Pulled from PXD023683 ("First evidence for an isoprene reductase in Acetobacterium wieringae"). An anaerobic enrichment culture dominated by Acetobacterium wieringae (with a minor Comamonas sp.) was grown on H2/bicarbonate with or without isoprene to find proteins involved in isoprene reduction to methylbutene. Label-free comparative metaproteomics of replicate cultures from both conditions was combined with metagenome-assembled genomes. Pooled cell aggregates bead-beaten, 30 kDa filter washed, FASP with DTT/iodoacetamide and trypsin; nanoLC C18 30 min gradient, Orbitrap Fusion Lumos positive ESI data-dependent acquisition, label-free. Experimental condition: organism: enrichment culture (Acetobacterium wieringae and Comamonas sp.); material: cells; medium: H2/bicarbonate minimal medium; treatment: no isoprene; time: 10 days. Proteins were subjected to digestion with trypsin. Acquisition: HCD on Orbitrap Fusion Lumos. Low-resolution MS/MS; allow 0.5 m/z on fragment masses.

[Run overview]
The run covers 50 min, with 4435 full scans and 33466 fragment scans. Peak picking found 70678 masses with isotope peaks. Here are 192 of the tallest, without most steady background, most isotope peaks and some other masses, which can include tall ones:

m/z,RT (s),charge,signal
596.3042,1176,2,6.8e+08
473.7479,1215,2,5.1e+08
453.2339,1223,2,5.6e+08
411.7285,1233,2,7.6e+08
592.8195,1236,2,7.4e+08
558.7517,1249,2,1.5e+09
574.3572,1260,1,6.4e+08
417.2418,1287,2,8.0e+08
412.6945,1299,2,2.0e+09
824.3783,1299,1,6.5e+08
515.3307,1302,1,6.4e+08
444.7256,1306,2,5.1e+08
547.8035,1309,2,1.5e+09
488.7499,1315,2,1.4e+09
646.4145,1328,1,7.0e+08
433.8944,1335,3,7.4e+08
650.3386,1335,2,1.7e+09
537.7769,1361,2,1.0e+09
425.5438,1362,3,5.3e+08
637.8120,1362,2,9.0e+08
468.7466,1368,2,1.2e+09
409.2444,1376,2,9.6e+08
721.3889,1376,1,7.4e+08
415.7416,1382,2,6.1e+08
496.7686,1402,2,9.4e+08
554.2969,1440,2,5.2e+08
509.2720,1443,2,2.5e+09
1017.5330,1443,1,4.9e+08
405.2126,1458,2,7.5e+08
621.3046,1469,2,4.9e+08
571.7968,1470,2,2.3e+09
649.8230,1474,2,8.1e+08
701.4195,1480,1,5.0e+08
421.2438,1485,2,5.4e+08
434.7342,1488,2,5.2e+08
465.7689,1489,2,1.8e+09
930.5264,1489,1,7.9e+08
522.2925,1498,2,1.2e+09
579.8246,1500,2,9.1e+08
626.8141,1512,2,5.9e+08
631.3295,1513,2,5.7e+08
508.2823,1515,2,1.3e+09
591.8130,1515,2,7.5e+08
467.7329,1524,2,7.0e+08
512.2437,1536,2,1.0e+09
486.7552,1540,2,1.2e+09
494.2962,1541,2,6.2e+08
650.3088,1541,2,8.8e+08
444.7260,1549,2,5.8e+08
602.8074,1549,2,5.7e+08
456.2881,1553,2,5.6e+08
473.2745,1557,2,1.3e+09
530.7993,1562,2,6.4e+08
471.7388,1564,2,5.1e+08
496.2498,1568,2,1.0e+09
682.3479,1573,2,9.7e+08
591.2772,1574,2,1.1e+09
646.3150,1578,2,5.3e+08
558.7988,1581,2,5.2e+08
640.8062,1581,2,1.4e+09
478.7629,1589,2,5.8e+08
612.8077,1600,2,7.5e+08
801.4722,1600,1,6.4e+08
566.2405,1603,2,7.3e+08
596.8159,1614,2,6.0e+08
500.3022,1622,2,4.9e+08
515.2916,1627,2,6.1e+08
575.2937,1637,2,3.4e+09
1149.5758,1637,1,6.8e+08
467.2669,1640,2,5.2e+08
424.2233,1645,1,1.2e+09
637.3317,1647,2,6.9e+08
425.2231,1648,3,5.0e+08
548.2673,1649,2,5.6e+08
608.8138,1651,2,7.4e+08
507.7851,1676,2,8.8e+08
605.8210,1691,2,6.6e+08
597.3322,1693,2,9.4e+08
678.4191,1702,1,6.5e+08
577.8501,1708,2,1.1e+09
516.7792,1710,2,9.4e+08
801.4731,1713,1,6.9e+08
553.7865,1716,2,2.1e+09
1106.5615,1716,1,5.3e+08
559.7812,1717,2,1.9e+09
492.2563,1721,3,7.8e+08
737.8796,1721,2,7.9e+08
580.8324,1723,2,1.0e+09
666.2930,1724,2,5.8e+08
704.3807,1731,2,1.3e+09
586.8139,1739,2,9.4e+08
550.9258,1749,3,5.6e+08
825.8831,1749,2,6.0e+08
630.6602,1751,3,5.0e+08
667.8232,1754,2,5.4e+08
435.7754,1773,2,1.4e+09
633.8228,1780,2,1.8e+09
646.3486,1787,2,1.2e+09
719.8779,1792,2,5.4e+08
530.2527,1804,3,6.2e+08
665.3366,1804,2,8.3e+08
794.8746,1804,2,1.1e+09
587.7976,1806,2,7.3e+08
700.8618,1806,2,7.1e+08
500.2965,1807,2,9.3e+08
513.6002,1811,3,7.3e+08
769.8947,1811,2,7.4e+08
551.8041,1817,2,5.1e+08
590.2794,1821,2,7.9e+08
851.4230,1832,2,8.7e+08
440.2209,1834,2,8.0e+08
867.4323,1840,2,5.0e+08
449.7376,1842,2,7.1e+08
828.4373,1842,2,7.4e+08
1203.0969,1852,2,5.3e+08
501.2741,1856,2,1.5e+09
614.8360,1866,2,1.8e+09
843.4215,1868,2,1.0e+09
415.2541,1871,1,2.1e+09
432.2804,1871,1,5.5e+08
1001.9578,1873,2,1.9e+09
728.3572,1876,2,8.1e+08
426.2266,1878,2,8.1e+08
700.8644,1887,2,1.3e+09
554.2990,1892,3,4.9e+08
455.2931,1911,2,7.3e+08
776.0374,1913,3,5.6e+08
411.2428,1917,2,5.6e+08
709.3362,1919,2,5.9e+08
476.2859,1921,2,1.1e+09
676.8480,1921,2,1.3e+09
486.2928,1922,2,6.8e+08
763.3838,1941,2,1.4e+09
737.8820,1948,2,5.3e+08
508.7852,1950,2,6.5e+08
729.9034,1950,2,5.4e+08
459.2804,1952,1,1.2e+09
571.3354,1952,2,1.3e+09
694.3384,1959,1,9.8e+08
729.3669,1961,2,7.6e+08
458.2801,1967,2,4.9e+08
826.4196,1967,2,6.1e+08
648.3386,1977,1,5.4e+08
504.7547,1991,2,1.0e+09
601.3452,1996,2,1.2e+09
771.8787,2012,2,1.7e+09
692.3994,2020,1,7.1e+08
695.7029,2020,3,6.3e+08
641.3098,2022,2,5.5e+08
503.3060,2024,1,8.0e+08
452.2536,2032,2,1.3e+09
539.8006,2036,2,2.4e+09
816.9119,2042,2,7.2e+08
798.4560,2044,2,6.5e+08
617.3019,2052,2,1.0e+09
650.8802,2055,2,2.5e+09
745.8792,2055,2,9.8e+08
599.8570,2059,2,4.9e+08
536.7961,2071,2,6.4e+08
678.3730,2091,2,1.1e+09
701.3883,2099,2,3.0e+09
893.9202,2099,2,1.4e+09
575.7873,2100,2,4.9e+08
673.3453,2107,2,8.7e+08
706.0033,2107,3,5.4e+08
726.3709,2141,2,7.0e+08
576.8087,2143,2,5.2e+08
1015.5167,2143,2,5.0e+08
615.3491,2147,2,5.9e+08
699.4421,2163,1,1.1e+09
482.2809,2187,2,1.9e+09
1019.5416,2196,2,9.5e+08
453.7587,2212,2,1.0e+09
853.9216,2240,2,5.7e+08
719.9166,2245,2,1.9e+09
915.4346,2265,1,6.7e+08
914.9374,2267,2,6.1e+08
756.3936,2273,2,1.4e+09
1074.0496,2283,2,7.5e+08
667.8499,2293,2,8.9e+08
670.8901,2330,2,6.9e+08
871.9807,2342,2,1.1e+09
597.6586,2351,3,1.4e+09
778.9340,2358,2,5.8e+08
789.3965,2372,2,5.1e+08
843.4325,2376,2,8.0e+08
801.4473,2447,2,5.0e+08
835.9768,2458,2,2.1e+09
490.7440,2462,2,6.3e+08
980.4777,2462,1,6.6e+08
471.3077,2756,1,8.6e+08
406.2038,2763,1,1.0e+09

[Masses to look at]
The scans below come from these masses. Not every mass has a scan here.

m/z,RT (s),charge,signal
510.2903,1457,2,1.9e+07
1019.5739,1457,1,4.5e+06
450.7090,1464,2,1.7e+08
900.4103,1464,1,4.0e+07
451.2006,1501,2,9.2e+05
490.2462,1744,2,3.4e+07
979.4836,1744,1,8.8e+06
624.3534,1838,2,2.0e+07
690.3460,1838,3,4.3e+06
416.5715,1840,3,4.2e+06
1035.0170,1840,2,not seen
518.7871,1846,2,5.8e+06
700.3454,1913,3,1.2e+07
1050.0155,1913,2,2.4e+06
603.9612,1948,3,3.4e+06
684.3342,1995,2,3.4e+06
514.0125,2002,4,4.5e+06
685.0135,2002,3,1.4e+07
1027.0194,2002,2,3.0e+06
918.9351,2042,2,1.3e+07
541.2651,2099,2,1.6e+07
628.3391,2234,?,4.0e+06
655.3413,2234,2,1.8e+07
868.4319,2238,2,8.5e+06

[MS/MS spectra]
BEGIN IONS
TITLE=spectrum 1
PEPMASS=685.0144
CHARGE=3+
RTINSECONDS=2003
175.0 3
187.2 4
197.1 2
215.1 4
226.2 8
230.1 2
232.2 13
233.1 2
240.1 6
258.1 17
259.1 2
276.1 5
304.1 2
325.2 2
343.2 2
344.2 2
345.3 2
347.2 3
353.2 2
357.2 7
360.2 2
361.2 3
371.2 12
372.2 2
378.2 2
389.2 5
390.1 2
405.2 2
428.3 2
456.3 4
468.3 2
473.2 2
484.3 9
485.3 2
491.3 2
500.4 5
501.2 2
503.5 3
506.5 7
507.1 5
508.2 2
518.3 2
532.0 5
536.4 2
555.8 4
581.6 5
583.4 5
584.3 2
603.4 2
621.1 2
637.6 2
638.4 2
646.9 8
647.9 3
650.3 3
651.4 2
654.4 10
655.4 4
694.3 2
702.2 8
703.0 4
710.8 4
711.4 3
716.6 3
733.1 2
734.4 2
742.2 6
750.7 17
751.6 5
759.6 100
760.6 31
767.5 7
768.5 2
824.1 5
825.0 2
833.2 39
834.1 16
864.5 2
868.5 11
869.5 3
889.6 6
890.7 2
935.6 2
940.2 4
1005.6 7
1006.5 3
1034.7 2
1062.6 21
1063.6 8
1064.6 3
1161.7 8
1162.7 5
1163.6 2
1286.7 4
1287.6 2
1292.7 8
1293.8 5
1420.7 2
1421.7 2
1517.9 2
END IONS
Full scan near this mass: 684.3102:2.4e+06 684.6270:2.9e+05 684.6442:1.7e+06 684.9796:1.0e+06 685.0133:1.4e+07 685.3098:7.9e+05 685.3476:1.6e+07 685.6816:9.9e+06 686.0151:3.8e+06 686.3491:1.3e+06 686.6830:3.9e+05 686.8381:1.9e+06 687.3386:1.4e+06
Interpreted peaks: 232.2: y2 +GR, 347.2: y3 +D, 484.3: y4 +H, 583.4: y5 +V, 654.4: y6 +A, 767.5: y7 +I, 868.5: y8 +T, 1005.6: y9 +H, 503.5: y9++, 1062.6: y10 +G, 532.0: y10++, 1161.7: y11 +V, 1292.7: y12 +M, 646.9: y12++, 1420.7: y13 +Q, 759.6: y14++ +P, 833.2: y15++ +F, 889.6: y16++ +L, 276.1: b3 +SST, 389.2: b4 +L, 536.4: b5 +F, 1286.7: b12, 215.1: y2-NH3, 750.7: y14-H2O++, 258.1: b3-H2O, 371.2: b4-H2O, 518.3: b5-H2O, 361.2: a4, 372.2: b4-H2O isotope, 390.1: b4 isotope, 485.3: y4 isotope, 584.3: y5 isotope, 655.4: y6 isotope, 768.5: y7 isotope, 869.5: y8 isotope, 1006.5: y9 isotope, 1063.6: y10 isotope, 1162.7: y11 isotope, 1287.6: b12 isotope, 1293.8: y12 isotope, 1421.7: y13 isotope
Likeliest peptide: SSTLFPQMVGHTIAVHDGR
Conf.: 0.99

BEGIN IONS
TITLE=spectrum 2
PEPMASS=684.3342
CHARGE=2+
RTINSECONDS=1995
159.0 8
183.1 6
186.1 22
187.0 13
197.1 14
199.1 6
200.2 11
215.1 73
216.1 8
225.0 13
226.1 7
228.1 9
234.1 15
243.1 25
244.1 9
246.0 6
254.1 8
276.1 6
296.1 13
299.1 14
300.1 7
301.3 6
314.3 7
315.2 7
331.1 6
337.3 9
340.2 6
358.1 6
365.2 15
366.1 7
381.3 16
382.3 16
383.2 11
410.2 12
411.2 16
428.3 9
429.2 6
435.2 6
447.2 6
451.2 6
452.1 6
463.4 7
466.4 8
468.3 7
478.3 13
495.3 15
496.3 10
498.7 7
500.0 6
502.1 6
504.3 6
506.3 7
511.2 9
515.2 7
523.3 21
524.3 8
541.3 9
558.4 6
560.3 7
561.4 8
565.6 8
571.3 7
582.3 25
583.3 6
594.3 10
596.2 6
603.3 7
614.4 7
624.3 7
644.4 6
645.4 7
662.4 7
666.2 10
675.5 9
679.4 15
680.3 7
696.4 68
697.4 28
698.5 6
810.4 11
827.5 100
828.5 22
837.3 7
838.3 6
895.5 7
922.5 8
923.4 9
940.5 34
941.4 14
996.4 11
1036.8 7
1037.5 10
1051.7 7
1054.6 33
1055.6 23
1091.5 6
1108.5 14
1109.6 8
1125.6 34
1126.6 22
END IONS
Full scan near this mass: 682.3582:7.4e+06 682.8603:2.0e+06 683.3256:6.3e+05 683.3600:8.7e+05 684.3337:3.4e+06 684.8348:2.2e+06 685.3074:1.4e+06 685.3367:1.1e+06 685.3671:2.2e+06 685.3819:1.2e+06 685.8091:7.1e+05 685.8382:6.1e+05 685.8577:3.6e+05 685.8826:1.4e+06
Interpreted peaks: 234.1: y2 +SK, 381.3: y3 +F, 495.3: y4 +N, 582.3: y5 +S, 696.4: y6 +N, 827.5: y7 +M, 940.5: y8 +L, 1054.6: y9 +N, 1125.6: y10 +A, 243.1: b2 +EL, 314.3: b3 +A, 428.3: b4 +N, 541.3: b5 +L, 478.3: y4-NH3, 810.4: y7-NH3, 922.5: y8-H2O, 923.4: y8-NH3, 1037.5: y9-NH3, 1108.5: y10-NH3, 296.1: b3-H2O, 410.2: b4-H2O, 411.2: b4-NH3, 523.3: b5-H2O, 215.1: a2, 644.4: a6, 675.5: precursor-H2O++, 583.3: y5 isotope, 697.4: y6 isotope, 828.5: y7 isotope, 941.4: y8 isotope, 1055.6: y9 isotope, 1109.6: y10-NH3 isotope, 1126.6: y10 isotope
Likeliest peptide: ELANLMNSNFSK
Conf.: 0.99

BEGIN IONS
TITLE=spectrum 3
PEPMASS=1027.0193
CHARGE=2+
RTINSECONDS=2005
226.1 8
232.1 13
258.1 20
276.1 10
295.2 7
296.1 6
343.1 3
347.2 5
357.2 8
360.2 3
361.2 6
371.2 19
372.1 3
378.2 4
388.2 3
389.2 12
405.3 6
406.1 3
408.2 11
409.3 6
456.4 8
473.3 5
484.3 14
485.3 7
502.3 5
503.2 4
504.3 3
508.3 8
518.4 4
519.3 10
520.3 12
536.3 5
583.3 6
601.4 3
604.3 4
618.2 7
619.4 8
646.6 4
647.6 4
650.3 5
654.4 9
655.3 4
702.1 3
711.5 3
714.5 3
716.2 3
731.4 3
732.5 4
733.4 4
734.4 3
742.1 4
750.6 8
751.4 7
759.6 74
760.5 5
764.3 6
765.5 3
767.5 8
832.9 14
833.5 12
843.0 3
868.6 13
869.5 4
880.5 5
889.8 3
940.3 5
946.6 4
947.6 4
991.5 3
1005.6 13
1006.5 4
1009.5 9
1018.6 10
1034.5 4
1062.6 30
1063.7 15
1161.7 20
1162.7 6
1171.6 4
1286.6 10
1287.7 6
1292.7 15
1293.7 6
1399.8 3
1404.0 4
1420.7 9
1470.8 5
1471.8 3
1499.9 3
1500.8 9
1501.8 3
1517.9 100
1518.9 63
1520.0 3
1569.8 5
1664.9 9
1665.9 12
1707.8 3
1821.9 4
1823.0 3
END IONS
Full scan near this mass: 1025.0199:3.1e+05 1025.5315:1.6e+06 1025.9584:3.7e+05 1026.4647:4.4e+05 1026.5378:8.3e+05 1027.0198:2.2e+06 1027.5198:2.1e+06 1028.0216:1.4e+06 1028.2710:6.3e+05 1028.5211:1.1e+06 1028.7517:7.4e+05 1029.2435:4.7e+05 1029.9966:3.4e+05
Same neutral mass as scan 1, in a different charge state and at about the same time. Recurring here: scan 1's y8, y9, y10, y11, y12, y13, y14++ and y15++.
Interpreted peaks: 232.1: y2 +GR, 347.2: y3 +D, 484.3: y4 +H, 583.3: y5 +V, 654.4: y6 +A, 767.5: y7 +I, 868.6: y8 +T, 1005.6: y9 +H, 1062.6: y10 +G, 1161.7: y11 +V, 1292.7: y12 +M, 1420.7: y13 +Q, 1517.9: y14 +P, 759.6: y14++, 1664.9: y15 +F, 832.9: y15++, 276.1: b3 +SST, 389.2: b4 +L, 536.3: b5 +F, 991.5: b9, 1286.6: b12 +GHT, 1399.8: b13 +I, 1470.8: b14 +A, 1569.8: b15 +V, 1821.9: b17 +HD, 1499.9: y14-H2O, 1500.8: y14-NH3, 258.1: b3-H2O, 371.2: b4-H2O, 518.4: b5-H2O, 519.3: b5-NH3, 361.2: a4, 508.3: a5, 372.1: b4-H2O isotope, 655.3: y6 isotope, 869.5: y8 isotope, 1006.5: y9 isotope, 1063.7: y10 isotope, 1162.7: y11 isotope, 1287.7: b12 isotope, 1293.7: y12 isotope, 1471.8: b14 isotope, 1501.8: y14-NH3 isotope, 1518.9: y14 isotope, 1823.0: b17 isotope
Likeliest peptide: SSTLFPQMVGHTIAVHDGR
Conf.: 0.99

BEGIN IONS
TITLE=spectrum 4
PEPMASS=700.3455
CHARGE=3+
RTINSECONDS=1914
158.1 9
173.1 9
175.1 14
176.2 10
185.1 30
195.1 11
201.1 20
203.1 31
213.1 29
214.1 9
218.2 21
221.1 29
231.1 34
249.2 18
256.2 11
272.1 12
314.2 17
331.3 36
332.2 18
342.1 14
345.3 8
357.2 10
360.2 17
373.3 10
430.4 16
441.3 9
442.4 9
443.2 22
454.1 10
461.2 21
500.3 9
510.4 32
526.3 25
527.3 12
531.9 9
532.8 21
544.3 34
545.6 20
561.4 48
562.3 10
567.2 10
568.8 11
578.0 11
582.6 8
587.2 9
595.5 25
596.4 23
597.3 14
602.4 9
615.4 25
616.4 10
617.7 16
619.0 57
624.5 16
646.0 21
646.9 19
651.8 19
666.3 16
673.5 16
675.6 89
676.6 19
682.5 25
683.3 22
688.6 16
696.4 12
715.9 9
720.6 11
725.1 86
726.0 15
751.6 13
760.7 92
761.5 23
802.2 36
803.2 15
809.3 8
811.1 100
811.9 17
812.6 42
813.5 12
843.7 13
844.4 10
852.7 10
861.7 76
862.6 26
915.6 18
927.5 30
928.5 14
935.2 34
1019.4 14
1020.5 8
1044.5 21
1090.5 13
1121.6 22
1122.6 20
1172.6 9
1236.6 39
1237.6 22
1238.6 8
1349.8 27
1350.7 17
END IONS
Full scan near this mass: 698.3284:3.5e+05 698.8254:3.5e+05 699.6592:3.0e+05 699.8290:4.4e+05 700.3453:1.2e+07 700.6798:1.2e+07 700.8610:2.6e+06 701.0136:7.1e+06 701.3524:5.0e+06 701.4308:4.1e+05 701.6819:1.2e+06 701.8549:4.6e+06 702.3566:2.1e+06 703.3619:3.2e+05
Interpreted peaks: 218.2: y2 +AK, 331.3: y3 +I, 430.4: y4 +V, 624.5: y6 +GH, 812.6: y8 +GM, 927.5: y9 +D, 532.8: y10++ +H, 1121.6: y11 +G, 561.4: y11++, 1236.6: y12 +D, 619.0: y12++, 1349.8: y13 +I, 675.6: y13++, 725.1: y14++ +V, 760.7: y15++ +A, 811.1: y16++ +T, 861.7: y17++ +T, 935.2: y18++ +F, 231.1: b2 +ET, 1172.6: b11, 213.1: b2-H2O, 360.2: b3-H2O, 461.2: b4-H2O, 578.0: b11-H2O++, 203.1: a2, 813.5: y8 isotope, 928.5: y9 isotope, 1122.6: y11 isotope, 1237.6: y12 isotope, 1350.7: y13 isotope
Likeliest peptide: ETFTTAVIDGHDGMGHVIAK
Conf.: 0.99

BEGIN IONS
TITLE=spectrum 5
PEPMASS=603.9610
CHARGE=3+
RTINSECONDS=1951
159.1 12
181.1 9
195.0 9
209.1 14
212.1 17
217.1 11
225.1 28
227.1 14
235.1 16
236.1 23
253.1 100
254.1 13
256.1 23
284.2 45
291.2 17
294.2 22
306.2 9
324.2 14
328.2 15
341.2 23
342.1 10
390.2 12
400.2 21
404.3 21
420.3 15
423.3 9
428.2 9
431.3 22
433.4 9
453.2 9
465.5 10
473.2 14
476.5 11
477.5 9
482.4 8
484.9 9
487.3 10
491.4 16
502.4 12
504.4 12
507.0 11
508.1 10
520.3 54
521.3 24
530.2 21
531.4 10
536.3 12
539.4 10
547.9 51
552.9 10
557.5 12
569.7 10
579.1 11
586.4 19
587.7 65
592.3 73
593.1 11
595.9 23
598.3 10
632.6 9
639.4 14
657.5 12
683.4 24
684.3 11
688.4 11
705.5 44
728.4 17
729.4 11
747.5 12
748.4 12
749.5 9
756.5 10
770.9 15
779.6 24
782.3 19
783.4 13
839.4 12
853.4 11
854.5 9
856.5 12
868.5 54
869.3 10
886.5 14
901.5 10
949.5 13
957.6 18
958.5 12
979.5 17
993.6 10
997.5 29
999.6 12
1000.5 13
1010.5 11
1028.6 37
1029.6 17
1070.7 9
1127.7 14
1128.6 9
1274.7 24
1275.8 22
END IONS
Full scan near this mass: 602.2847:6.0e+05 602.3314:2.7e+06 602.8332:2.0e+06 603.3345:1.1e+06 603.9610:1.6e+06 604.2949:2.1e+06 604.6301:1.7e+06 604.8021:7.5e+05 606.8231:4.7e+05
Interpreted peaks: 294.2: y2 +FK, 423.3: y3 +E, 520.3: y4 +P, 657.5: y5 +H, 728.4: y6 +A, 856.5: y7 +Q, 957.6: y8 +T, 1028.6: y9 +A, 1127.7: y10 +V, 1274.7: y11 +F, 779.6: y13++ +PW, 253.1: b2 +DH, 536.3: b4 +PW, 683.4: b5 +F, 782.3: b6 +V, 853.4: b7 +A, 639.4: y5-H2O, 598.3: precursor-H2O+++, 159.1: Imm-W, 521.3: y4 isotope, 684.3: b5 isotope, 958.5: y8 isotope, 1029.6: y9 isotope, 1128.6: y10 isotope, 1275.8: y11 isotope
Likeliest peptide: DHPWFVATQAHPEFK
Conf.: 0.99

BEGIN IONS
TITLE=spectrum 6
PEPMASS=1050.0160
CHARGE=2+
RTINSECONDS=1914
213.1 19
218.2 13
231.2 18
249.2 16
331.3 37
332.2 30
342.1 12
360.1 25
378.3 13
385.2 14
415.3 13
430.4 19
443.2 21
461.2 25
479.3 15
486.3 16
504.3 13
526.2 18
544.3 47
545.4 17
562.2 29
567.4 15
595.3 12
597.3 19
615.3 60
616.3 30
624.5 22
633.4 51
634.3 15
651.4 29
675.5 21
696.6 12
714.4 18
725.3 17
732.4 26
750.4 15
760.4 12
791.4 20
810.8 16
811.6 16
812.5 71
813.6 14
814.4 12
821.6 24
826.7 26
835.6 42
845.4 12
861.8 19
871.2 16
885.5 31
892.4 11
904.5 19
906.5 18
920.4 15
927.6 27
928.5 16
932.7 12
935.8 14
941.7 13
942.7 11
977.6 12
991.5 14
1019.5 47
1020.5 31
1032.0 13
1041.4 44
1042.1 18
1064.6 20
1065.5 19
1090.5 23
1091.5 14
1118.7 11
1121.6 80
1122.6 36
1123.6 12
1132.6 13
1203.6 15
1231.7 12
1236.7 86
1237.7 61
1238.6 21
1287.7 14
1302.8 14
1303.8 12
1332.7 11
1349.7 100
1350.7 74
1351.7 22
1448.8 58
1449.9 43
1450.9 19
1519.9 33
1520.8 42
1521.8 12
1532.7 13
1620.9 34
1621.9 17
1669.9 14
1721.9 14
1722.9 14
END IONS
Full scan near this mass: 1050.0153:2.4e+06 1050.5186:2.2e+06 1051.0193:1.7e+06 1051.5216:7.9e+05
Same neutral mass as scan 4, in a different charge state and at about the same time. Recurring here: that scan's y6, y8, y9, y11, y12, y13, y13++ and y17++.
Interpreted peaks: 218.2: y2 +AK, 331.3: y3 +I, 430.4: y4 +V, 567.4: y5 +H, 624.5: y6 +G, 812.5: y8 +GM, 927.6: y9 +D, 1064.6: y10 +H, 1121.6: y11 +G, 1236.7: y12 +D, 1349.7: y13 +I, 675.5: y13++, 1448.8: y14 +V, 1519.9: y15 +A, 1620.9: y16 +T, 1721.9: y17 +T, 861.8: y17++, 231.2: b2 +ET, 378.3: b3 +F, 479.3: b4 +T, 651.4: b6 +TA, 750.4: b7 +V, 1287.7: b12, 1532.7: b15 +GMG, 1669.9: b16 +H, 941.7: b18++ +VI, 213.1: b2-H2O, 461.2: b4-H2O, 633.4: b6-H2O, 732.4: b7-H2O, 835.6: b16++ or a8, 1041.4: precursor-H2O++, 634.3: b6-H2O isotope, 813.6: y8 isotope, 928.5: y9 isotope, 1122.6: y11 isotope, 1237.7: y12 isotope, 1350.7: y13 isotope, 1449.9: y14 isotope, 1621.9: y16 isotope, 1722.9: y17 isotope
Likeliest peptide: ETFTTAVIDGHDGMGHVIAK
Conf.: 0.99

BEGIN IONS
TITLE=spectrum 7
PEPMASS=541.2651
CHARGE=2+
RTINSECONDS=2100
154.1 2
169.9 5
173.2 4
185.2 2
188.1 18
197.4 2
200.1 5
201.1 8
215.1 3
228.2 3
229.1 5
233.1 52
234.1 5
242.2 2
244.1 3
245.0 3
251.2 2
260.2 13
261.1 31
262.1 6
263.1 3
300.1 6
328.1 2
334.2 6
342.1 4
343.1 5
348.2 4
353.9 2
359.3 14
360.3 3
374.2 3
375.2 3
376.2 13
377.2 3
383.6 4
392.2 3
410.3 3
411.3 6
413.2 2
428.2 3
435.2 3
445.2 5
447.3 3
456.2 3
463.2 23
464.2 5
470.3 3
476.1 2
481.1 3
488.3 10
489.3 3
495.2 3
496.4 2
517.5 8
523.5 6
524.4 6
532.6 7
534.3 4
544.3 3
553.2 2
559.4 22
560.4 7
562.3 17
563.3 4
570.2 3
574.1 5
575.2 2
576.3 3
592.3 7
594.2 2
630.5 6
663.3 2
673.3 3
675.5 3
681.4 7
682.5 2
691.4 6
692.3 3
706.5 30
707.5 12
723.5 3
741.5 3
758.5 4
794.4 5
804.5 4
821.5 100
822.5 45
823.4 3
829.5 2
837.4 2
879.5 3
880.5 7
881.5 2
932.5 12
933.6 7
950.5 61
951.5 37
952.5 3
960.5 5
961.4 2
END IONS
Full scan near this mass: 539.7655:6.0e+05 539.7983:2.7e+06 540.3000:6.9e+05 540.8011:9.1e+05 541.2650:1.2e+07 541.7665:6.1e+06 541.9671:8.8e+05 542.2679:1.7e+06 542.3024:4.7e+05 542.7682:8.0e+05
Interpreted peaks: 260.2: y2 +LK, 359.3: y3 +V, 488.3: y4 +E, 559.4: y5 +A, 706.5: y6 +F, 821.5: y7 +D, 950.5: y8 +E, 261.1: b2 +ME, 376.2: b3 +D, 594.2: b5 +FA, 470.3: y4-H2O, 932.5: y8-H2O, 576.3: b5-H2O, 233.1: a2, 348.2: a3, 360.3: y3 isotope, 377.2: b3 isotope, 489.3: y4 isotope, 560.4: y5 isotope, 707.5: y6 isotope, 822.5: y7 isotope, 951.5: y8 isotope
Likeliest peptide: MEDFAEVLK
Conf.: 0.99

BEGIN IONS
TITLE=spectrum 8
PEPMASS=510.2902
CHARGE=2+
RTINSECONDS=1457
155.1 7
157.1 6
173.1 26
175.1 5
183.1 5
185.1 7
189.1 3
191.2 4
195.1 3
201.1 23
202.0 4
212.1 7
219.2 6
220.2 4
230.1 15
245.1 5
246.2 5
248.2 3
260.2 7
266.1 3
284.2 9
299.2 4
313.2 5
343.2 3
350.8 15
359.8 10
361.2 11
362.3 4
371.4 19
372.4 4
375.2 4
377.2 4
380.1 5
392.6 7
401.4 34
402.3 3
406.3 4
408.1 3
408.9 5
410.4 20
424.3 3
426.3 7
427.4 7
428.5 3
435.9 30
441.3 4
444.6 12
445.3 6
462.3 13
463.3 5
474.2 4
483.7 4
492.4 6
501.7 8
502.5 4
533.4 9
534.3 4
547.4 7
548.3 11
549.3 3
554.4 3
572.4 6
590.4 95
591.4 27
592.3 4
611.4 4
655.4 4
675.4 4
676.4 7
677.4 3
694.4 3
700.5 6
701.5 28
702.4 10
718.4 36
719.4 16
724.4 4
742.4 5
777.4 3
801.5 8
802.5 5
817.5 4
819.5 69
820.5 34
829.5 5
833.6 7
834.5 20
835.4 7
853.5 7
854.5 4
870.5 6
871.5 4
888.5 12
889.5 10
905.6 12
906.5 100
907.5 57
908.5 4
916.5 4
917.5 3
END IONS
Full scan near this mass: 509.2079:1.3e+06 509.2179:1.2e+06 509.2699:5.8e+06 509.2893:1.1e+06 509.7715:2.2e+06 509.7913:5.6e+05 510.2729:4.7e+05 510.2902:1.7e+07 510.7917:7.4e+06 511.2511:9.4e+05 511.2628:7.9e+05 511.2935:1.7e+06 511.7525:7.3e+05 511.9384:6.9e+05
Interpreted peaks: 260.2: y2 +IK, 361.2: y3 +T, 462.3: y4 +T, 533.4: y5 +A, 590.4: y6 +G, 718.4: y7 +Q, 359.8: y7++, 819.5: y8 +T, 410.4: y8++, 906.5: y9 +S, 201.1: b2 +IS, 572.4: y6-H2O, 700.5: y7-H2O, 701.5: y7-NH3, 350.8: y7-H2O++, 801.5: y8-H2O, 401.4: y8-H2O++, 888.5: y9-H2O, 183.1: b2-H2O, 284.2: b3-H2O, 742.4: b8-H2O, 173.1: a2, 463.3: y4 isotope, 534.3: y5 isotope, 591.4: y6 isotope, 702.4: y7-NH3 isotope, 719.4: y7 isotope, 820.5: y8 isotope, 907.5: y9 isotope
Likeliest peptide: ISTQGATTIK
Conf.: 0.99

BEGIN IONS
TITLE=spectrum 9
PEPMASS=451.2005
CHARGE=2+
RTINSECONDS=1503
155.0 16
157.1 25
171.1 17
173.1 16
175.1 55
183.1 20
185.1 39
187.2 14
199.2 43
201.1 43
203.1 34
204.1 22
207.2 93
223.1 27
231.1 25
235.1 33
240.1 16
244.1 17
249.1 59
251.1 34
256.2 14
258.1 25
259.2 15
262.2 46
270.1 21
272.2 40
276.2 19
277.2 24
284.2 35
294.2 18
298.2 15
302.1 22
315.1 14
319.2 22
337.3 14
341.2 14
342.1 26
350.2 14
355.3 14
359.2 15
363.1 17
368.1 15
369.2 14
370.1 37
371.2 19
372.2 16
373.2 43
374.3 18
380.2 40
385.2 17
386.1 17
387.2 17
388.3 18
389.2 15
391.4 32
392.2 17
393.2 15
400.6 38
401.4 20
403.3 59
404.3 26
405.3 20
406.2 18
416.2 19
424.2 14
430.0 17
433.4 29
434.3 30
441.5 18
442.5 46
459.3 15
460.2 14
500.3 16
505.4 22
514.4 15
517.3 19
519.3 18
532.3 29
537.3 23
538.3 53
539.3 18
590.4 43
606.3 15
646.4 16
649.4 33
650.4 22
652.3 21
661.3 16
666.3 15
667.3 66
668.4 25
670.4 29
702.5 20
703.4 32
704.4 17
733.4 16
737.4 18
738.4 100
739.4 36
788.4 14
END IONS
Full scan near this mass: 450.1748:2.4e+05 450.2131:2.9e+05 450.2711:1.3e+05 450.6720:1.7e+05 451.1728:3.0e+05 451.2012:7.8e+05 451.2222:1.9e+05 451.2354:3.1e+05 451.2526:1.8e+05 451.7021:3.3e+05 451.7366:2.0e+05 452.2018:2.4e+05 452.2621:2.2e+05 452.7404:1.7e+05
Interpreted peaks: 262.2: y2 +N[Deamidated]K, 391.4: y3 +E, 538.3: y4 +F, 667.3: y5 +E, 738.4: y6 +A, 235.1: b2 +YA, 244.1: y2-H2O, 207.2: a2, 442.5: precursor-H2O++, 539.3: y4 isotope, 668.4: y5 isotope, 739.4: y6 isotope
Likeliest peptide: YAEFEN[Deamidated]K
Conf.: 0.95

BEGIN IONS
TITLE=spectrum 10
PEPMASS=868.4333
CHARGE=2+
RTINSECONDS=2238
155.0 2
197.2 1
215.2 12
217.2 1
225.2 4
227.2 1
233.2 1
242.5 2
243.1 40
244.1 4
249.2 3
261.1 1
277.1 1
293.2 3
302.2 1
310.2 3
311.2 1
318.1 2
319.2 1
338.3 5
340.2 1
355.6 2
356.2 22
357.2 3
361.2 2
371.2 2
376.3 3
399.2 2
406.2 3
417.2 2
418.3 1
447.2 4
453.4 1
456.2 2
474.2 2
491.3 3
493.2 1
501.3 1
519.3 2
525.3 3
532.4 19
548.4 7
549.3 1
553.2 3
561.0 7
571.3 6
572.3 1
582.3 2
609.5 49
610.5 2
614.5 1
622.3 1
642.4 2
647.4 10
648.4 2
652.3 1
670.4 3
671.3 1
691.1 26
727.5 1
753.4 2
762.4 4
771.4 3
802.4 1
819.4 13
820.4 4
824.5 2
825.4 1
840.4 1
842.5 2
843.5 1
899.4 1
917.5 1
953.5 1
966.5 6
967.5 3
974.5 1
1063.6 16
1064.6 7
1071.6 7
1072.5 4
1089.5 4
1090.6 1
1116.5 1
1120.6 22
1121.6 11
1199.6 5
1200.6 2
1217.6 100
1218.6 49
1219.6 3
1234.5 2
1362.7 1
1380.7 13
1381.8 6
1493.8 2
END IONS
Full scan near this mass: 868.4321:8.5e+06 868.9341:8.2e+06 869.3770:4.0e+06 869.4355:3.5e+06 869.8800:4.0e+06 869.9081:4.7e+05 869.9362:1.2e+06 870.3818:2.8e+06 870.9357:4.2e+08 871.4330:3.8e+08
Interpreted peaks: 376.3: y4, 447.2: y5 +A, 548.4: y6 +T, 647.4: y7 +V, 762.4: y8 +D, 819.4: y9 +G, 966.5: y10 +F, 1063.6: y11 +P, 532.4: y11++, 1120.6: y12 +G, 561.0: y12++, 1217.6: y13 +P, 609.5: y13++, 1380.7: y14 +Y, 691.1: y14++, 243.1: b2 +EL, 356.2: b3 +I, 519.3: b4 +Y, 1089.5: b10, 1199.6: y13-H2O, 225.2: b2-H2O, 338.3: b3-H2O, 1071.6: b10-H2O, 215.2: a2, 491.3: a4, 357.2: b3 isotope, 549.3: y6 isotope, 648.4: y7 isotope, 820.4: y9 isotope, 967.5: y10 isotope, 1064.6: y11 isotope, 1072.5: b10-H2O isotope, 1090.6: b10 isotope, 1121.6: y12 isotope, 1218.6: y13 isotope, 1381.8: y14 isotope
Likeliest peptide: ELIYPGPFGDVTAGGDK
Conf.: 0.99

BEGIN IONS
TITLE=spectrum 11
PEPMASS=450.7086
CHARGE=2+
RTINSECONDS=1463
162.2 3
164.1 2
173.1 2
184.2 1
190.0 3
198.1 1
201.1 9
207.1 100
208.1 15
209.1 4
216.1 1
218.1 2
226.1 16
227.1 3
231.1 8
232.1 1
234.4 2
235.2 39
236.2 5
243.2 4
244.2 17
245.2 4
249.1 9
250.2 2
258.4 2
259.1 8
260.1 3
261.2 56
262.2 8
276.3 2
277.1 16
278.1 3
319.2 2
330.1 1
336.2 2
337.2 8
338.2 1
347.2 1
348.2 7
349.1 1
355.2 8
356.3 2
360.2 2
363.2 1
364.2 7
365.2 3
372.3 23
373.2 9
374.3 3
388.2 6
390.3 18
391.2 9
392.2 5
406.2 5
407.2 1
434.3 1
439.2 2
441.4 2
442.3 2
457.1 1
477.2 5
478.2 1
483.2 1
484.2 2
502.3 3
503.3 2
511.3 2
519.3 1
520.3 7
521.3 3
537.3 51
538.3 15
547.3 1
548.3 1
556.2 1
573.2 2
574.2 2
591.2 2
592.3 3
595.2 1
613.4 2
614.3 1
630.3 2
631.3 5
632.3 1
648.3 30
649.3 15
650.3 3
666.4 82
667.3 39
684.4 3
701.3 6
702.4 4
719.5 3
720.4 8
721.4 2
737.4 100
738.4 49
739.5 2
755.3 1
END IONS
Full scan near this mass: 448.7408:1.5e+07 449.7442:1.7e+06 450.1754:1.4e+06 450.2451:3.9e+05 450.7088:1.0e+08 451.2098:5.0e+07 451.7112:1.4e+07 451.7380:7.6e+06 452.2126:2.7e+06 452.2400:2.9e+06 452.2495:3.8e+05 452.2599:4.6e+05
Interpreted peaks: 261.2: y2 +NK, 390.3: y3 +E, 537.3: y4 +F, 666.4: y5 +E, 737.4: y6 +A, 235.2: b2 +YA, 364.2: b3 +E, 243.2: y2-H2O, 244.2: y2-NH3, 372.3: y3-H2O, 520.3: y4-NH3, 648.3: y5-H2O, 719.5: y6-H2O, 720.4: y6-NH3, 207.1: a2, 336.2: a3, 521.3: y4-NH3 isotope, 538.3: y4 isotope, 667.3: y5 isotope, 721.4: y6-NH3 isotope, 738.4: y6 isotope
Likeliest peptide: YAEFENK
Conf.: 0.99

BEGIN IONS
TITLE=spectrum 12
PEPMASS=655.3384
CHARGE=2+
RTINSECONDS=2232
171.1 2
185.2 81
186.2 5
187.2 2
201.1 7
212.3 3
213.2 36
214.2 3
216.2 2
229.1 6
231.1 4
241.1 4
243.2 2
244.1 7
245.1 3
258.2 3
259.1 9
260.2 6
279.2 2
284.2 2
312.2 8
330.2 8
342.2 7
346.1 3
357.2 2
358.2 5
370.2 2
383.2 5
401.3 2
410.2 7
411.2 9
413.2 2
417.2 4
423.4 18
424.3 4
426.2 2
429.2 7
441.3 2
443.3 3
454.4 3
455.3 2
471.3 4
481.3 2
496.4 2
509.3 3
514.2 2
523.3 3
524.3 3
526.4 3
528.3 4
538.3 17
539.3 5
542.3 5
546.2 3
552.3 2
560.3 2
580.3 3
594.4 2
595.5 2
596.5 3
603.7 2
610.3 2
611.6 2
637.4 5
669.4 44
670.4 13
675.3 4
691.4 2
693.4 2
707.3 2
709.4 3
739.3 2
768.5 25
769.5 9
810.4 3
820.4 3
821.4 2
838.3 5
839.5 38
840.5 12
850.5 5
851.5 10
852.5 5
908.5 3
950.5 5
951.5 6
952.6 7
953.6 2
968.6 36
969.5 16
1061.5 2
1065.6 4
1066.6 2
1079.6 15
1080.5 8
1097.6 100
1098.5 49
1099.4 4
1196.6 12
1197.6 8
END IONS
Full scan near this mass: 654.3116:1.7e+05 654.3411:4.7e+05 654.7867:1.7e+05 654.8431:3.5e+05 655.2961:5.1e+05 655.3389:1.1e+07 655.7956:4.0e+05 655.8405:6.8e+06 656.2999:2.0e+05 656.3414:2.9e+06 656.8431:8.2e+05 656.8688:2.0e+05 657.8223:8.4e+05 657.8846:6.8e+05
Interpreted peaks: 260.2: y2 +LK, 423.4: y3 +Y, 538.3: y4 +D, 669.4: y5 +M, 768.5: y6 +V, 839.5: y7 +A, 968.6: y8 +E, 1097.6: y9 +E, 1196.6: y10 +V, 213.2: b2 +LV, 342.2: b3 +E, 471.3: b4 +E, 542.3: b5 +A, 411.2: y7-H2O++, 950.5: y8-H2O, 951.5: y8-NH3, 1079.6: y9-H2O, 185.2: a2, 443.3: a4, 424.3: y3 isotope, 539.3: y4 isotope, 670.4: y5 isotope, 769.5: y6 isotope, 840.5: y7 isotope, 969.5: y8 isotope, 1098.5: y9 isotope, 1197.6: y10 isotope
Likeliest peptide: LVEEAVMDYLK
Conf.: 0.99

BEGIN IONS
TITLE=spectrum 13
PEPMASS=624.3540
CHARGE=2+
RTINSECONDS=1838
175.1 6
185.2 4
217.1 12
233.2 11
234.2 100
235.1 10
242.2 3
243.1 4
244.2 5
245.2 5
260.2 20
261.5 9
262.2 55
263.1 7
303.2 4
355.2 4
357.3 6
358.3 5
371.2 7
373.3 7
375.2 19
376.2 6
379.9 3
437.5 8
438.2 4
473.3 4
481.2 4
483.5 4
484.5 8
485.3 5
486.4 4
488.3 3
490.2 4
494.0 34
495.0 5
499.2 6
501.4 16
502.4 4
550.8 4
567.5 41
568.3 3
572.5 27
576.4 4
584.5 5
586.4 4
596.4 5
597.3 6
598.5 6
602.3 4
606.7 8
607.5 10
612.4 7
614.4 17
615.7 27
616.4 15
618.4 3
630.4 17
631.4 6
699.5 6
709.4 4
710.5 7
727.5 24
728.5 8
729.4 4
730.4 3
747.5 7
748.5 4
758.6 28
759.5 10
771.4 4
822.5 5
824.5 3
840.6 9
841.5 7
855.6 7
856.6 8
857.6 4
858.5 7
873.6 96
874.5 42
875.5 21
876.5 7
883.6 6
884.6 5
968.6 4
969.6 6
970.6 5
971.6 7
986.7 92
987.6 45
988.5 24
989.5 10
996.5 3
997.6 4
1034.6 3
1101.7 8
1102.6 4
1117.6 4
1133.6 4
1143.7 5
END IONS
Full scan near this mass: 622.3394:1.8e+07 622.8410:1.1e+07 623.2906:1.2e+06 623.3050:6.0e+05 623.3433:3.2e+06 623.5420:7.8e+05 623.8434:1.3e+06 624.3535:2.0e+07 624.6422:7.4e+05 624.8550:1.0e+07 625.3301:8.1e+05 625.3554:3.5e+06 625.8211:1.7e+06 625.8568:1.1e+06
Interpreted peaks: 260.2: y2 +LK, 373.3: y3 +L, 501.4: y4 +Q, 630.4: y5 +E, 758.6: y6 +K, 873.6: y7 +D, 437.5: y7++, 986.7: y8 +I, 494.0: y8++, 1133.6: y9 +F, 567.5: y9++, 262.2: b2 +NF, 375.2: b3 +I, 490.2: b4 +D, 618.4: b5 +K, 747.5: b6 +E, 875.5: b7 +Q, 1101.7: b9 +LL, 612.4: y5-H2O, 855.6: y7-H2O, 856.6: y7-NH3, 968.6: y8-H2O, 969.6: y8-NH3, 244.2: b2-H2O, 357.3: b3-H2O, 473.3: b4-NH3, 858.5: b7-NH3, 971.6: b8-NH3, 234.2: a2, 376.2: b3 isotope, 502.4: y4 isotope, 631.4: y5 isotope, 748.5: b6 isotope, 759.5: y6 isotope, 857.6: y7-NH3 isotope, 874.5: y7 isotope, 876.5: b7 isotope, 987.6: y8 isotope, 1102.6: b9 isotope
Likeliest peptide: NFIDKEQLLK
Conf.: 0.99

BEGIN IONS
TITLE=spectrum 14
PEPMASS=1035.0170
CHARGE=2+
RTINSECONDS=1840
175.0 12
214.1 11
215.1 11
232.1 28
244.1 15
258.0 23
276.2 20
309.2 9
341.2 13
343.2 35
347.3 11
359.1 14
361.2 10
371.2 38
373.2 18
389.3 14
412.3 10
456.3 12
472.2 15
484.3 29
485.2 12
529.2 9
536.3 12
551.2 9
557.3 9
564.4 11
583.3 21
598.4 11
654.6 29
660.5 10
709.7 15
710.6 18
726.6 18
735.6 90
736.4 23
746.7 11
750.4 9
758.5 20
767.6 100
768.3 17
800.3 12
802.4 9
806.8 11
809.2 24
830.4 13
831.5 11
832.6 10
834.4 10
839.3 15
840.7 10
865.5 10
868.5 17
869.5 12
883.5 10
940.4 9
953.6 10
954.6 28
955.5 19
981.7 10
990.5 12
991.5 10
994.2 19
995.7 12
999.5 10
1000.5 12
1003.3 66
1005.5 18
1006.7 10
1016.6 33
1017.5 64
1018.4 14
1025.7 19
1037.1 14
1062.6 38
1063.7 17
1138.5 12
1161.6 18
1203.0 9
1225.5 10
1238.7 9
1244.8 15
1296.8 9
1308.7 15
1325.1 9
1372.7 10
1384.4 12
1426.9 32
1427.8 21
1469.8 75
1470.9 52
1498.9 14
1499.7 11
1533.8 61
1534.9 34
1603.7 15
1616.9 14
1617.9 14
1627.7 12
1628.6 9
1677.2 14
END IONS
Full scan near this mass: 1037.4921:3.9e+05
Compared with scan 3, the neutral mass is about 16.00 Da heavier. Shared peaks include scan 3's y3, y4, y5, y6, y8, y9, y10 and y11. Moved by the same mass: that scan's y12 to 1308.7, y14 to 1533.8.
Interpreted peaks: 232.1: y2 +GR, 347.3: y3 +D, 484.3: y4 +H, 583.3: y5 +V, 654.6: y6 +A, 868.5: y8 +TI, 1005.5: y9 +H, 1062.6: y10 +G, 1161.6: y11 +V, 1308.7: y12 +M[Oxidation], 1533.8: y14 +PQ, 276.2: b3 +SST, 389.3: b4 +L, 536.3: b5 +F, 371.2: b4-H2O, 990.5: b9-NH3, 1469.8: b14-NH3, 361.2: a4, 175.0: y1 or b2, 767.6: y7 or y14++, 485.2: y4 isotope, 869.5: y8 isotope, 991.5: b9-NH3 isotope, 1006.7: y9 isotope, 1063.7: y10 isotope, 1470.9: b14-NH3 isotope, 1534.9: y14 isotope
Likeliest peptide: SSTLFPQM[Oxidation]VGHTIAVHDGR
Conf.: 0.99

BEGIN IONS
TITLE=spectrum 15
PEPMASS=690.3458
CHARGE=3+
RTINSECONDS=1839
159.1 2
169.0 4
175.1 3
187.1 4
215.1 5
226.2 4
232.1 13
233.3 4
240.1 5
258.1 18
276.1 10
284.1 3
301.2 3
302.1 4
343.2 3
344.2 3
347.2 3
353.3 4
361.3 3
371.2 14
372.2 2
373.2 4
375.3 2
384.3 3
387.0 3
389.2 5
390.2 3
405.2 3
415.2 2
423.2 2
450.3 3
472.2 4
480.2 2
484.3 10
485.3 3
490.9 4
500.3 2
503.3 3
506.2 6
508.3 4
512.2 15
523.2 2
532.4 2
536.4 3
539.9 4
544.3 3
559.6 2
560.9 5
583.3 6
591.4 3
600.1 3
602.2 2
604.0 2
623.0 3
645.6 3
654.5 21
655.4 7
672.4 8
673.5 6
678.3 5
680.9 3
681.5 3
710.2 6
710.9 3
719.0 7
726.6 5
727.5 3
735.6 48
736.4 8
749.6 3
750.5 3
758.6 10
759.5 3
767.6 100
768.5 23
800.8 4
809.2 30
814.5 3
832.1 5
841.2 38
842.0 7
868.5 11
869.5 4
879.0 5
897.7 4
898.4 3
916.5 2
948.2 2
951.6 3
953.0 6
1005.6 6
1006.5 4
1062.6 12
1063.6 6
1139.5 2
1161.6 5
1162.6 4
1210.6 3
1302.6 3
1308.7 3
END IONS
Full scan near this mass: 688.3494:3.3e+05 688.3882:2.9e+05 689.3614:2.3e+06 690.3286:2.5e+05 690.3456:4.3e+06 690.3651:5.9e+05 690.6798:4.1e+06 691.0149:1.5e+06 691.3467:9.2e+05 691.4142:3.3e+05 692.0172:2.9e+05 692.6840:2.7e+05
The same neutral mass as scan 14, in a different charge state and at about the same time. Shared peaks include scan 14's y4, y5, y6, y8, y9, y10, y11 and y12.
Interpreted peaks: 232.1: y2 +GR, 347.2: y3 +D, 484.3: y4 +H, 583.3: y5 +V, 654.5: y6 +A, 868.5: y8 +TI, 1005.6: y9 +H, 1062.6: y10 +G, 1161.6: y11 +V, 1308.7: y12 +M[Oxidation], 719.0: y13++ +Q, 512.2: y14+++ +P, 841.2: y15++ +F, 276.1: b3 +SST, 389.2: b4 +L, 536.4: b5 +F, 1302.6: b12, 215.1: y2-NH3, 750.5: y7-NH3, 758.6: y14-H2O++, 258.1: b3-H2O, 371.2: b4-H2O, 767.6: y14++ or y7, 372.2: b4-H2O isotope, 485.3: y4 isotope, 655.4: y6 isotope, 869.5: y8 isotope, 1006.5: y9 isotope, 1063.6: y10 isotope
Likeliest peptide: SSTLFPQM[Oxidation]VGHTIAVHDGR
Conf.: 0.99

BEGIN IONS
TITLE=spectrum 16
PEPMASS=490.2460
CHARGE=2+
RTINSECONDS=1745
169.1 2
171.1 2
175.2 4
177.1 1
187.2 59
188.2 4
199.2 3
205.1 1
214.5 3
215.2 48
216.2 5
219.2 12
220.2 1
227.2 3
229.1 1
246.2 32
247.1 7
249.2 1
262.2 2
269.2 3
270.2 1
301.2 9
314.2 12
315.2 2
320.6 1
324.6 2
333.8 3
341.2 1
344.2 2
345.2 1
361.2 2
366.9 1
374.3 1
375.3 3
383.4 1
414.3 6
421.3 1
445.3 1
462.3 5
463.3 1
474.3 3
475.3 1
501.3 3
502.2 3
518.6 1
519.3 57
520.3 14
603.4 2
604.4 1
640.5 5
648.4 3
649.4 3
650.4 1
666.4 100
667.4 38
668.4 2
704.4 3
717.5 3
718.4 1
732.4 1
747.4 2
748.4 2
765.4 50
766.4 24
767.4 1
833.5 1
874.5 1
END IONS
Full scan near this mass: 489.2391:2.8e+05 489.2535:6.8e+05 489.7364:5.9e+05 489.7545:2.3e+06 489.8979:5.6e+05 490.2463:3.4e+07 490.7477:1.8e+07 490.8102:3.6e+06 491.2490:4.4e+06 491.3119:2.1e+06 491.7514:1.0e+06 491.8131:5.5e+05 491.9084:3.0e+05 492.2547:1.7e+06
Interpreted peaks: 175.2: y1 +R, 246.2: y2 +A, 462.3: y4 +TD, 519.3: y5 +G, 666.4: y6 +F, 333.8: y6++, 765.4: y7 +V, 215.2: b2 +DV, 314.2: b3 +V, 502.2: y5-NH3, 648.4: y6-H2O, 649.4: y6-NH3, 187.2: a2, 463.3: y4 isotope, 520.3: y5 isotope, 650.4: y6-NH3 isotope, 667.4: y6 isotope, 766.4: y7 isotope
Likeliest peptide: DVVFGTDAR
Conf.: 0.99

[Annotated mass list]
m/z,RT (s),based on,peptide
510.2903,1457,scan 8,ISTQGATTIK
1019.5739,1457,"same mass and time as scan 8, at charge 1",ISTQGATTIK
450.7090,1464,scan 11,YAEFENK
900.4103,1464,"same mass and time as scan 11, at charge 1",YAEFENK
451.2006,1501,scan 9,YAEFEN[Deamidated]K
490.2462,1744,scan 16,DVVFGTDAR
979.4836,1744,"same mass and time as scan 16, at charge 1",DVVFGTDAR
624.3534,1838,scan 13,NFIDKEQLLK
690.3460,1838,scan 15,SSTLFPQM[Oxidation]VGHTIAVHDGR
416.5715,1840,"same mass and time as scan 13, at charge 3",NFIDKEQLLK
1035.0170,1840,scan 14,SSTLFPQM[Oxidation]VGHTIAVHDGR
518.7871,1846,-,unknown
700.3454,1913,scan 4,ETFTTAVIDGHDGMGHVIAK
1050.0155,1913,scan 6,ETFTTAVIDGHDGMGHVIAK
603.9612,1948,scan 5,DHPWFVATQAHPEFK
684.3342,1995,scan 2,ELANLMNSNFSK
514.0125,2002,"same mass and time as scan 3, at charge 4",SSTLFPQMVGHTIAVHDGR
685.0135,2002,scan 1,SSTLFPQMVGHTIAVHDGR
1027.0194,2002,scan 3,SSTLFPQMVGHTIAVHDGR
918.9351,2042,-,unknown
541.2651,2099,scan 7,MEDFAEVLK
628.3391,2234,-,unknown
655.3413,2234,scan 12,LVEEAVMDYLK
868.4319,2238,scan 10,ELIYPGPFGDVTAGGDK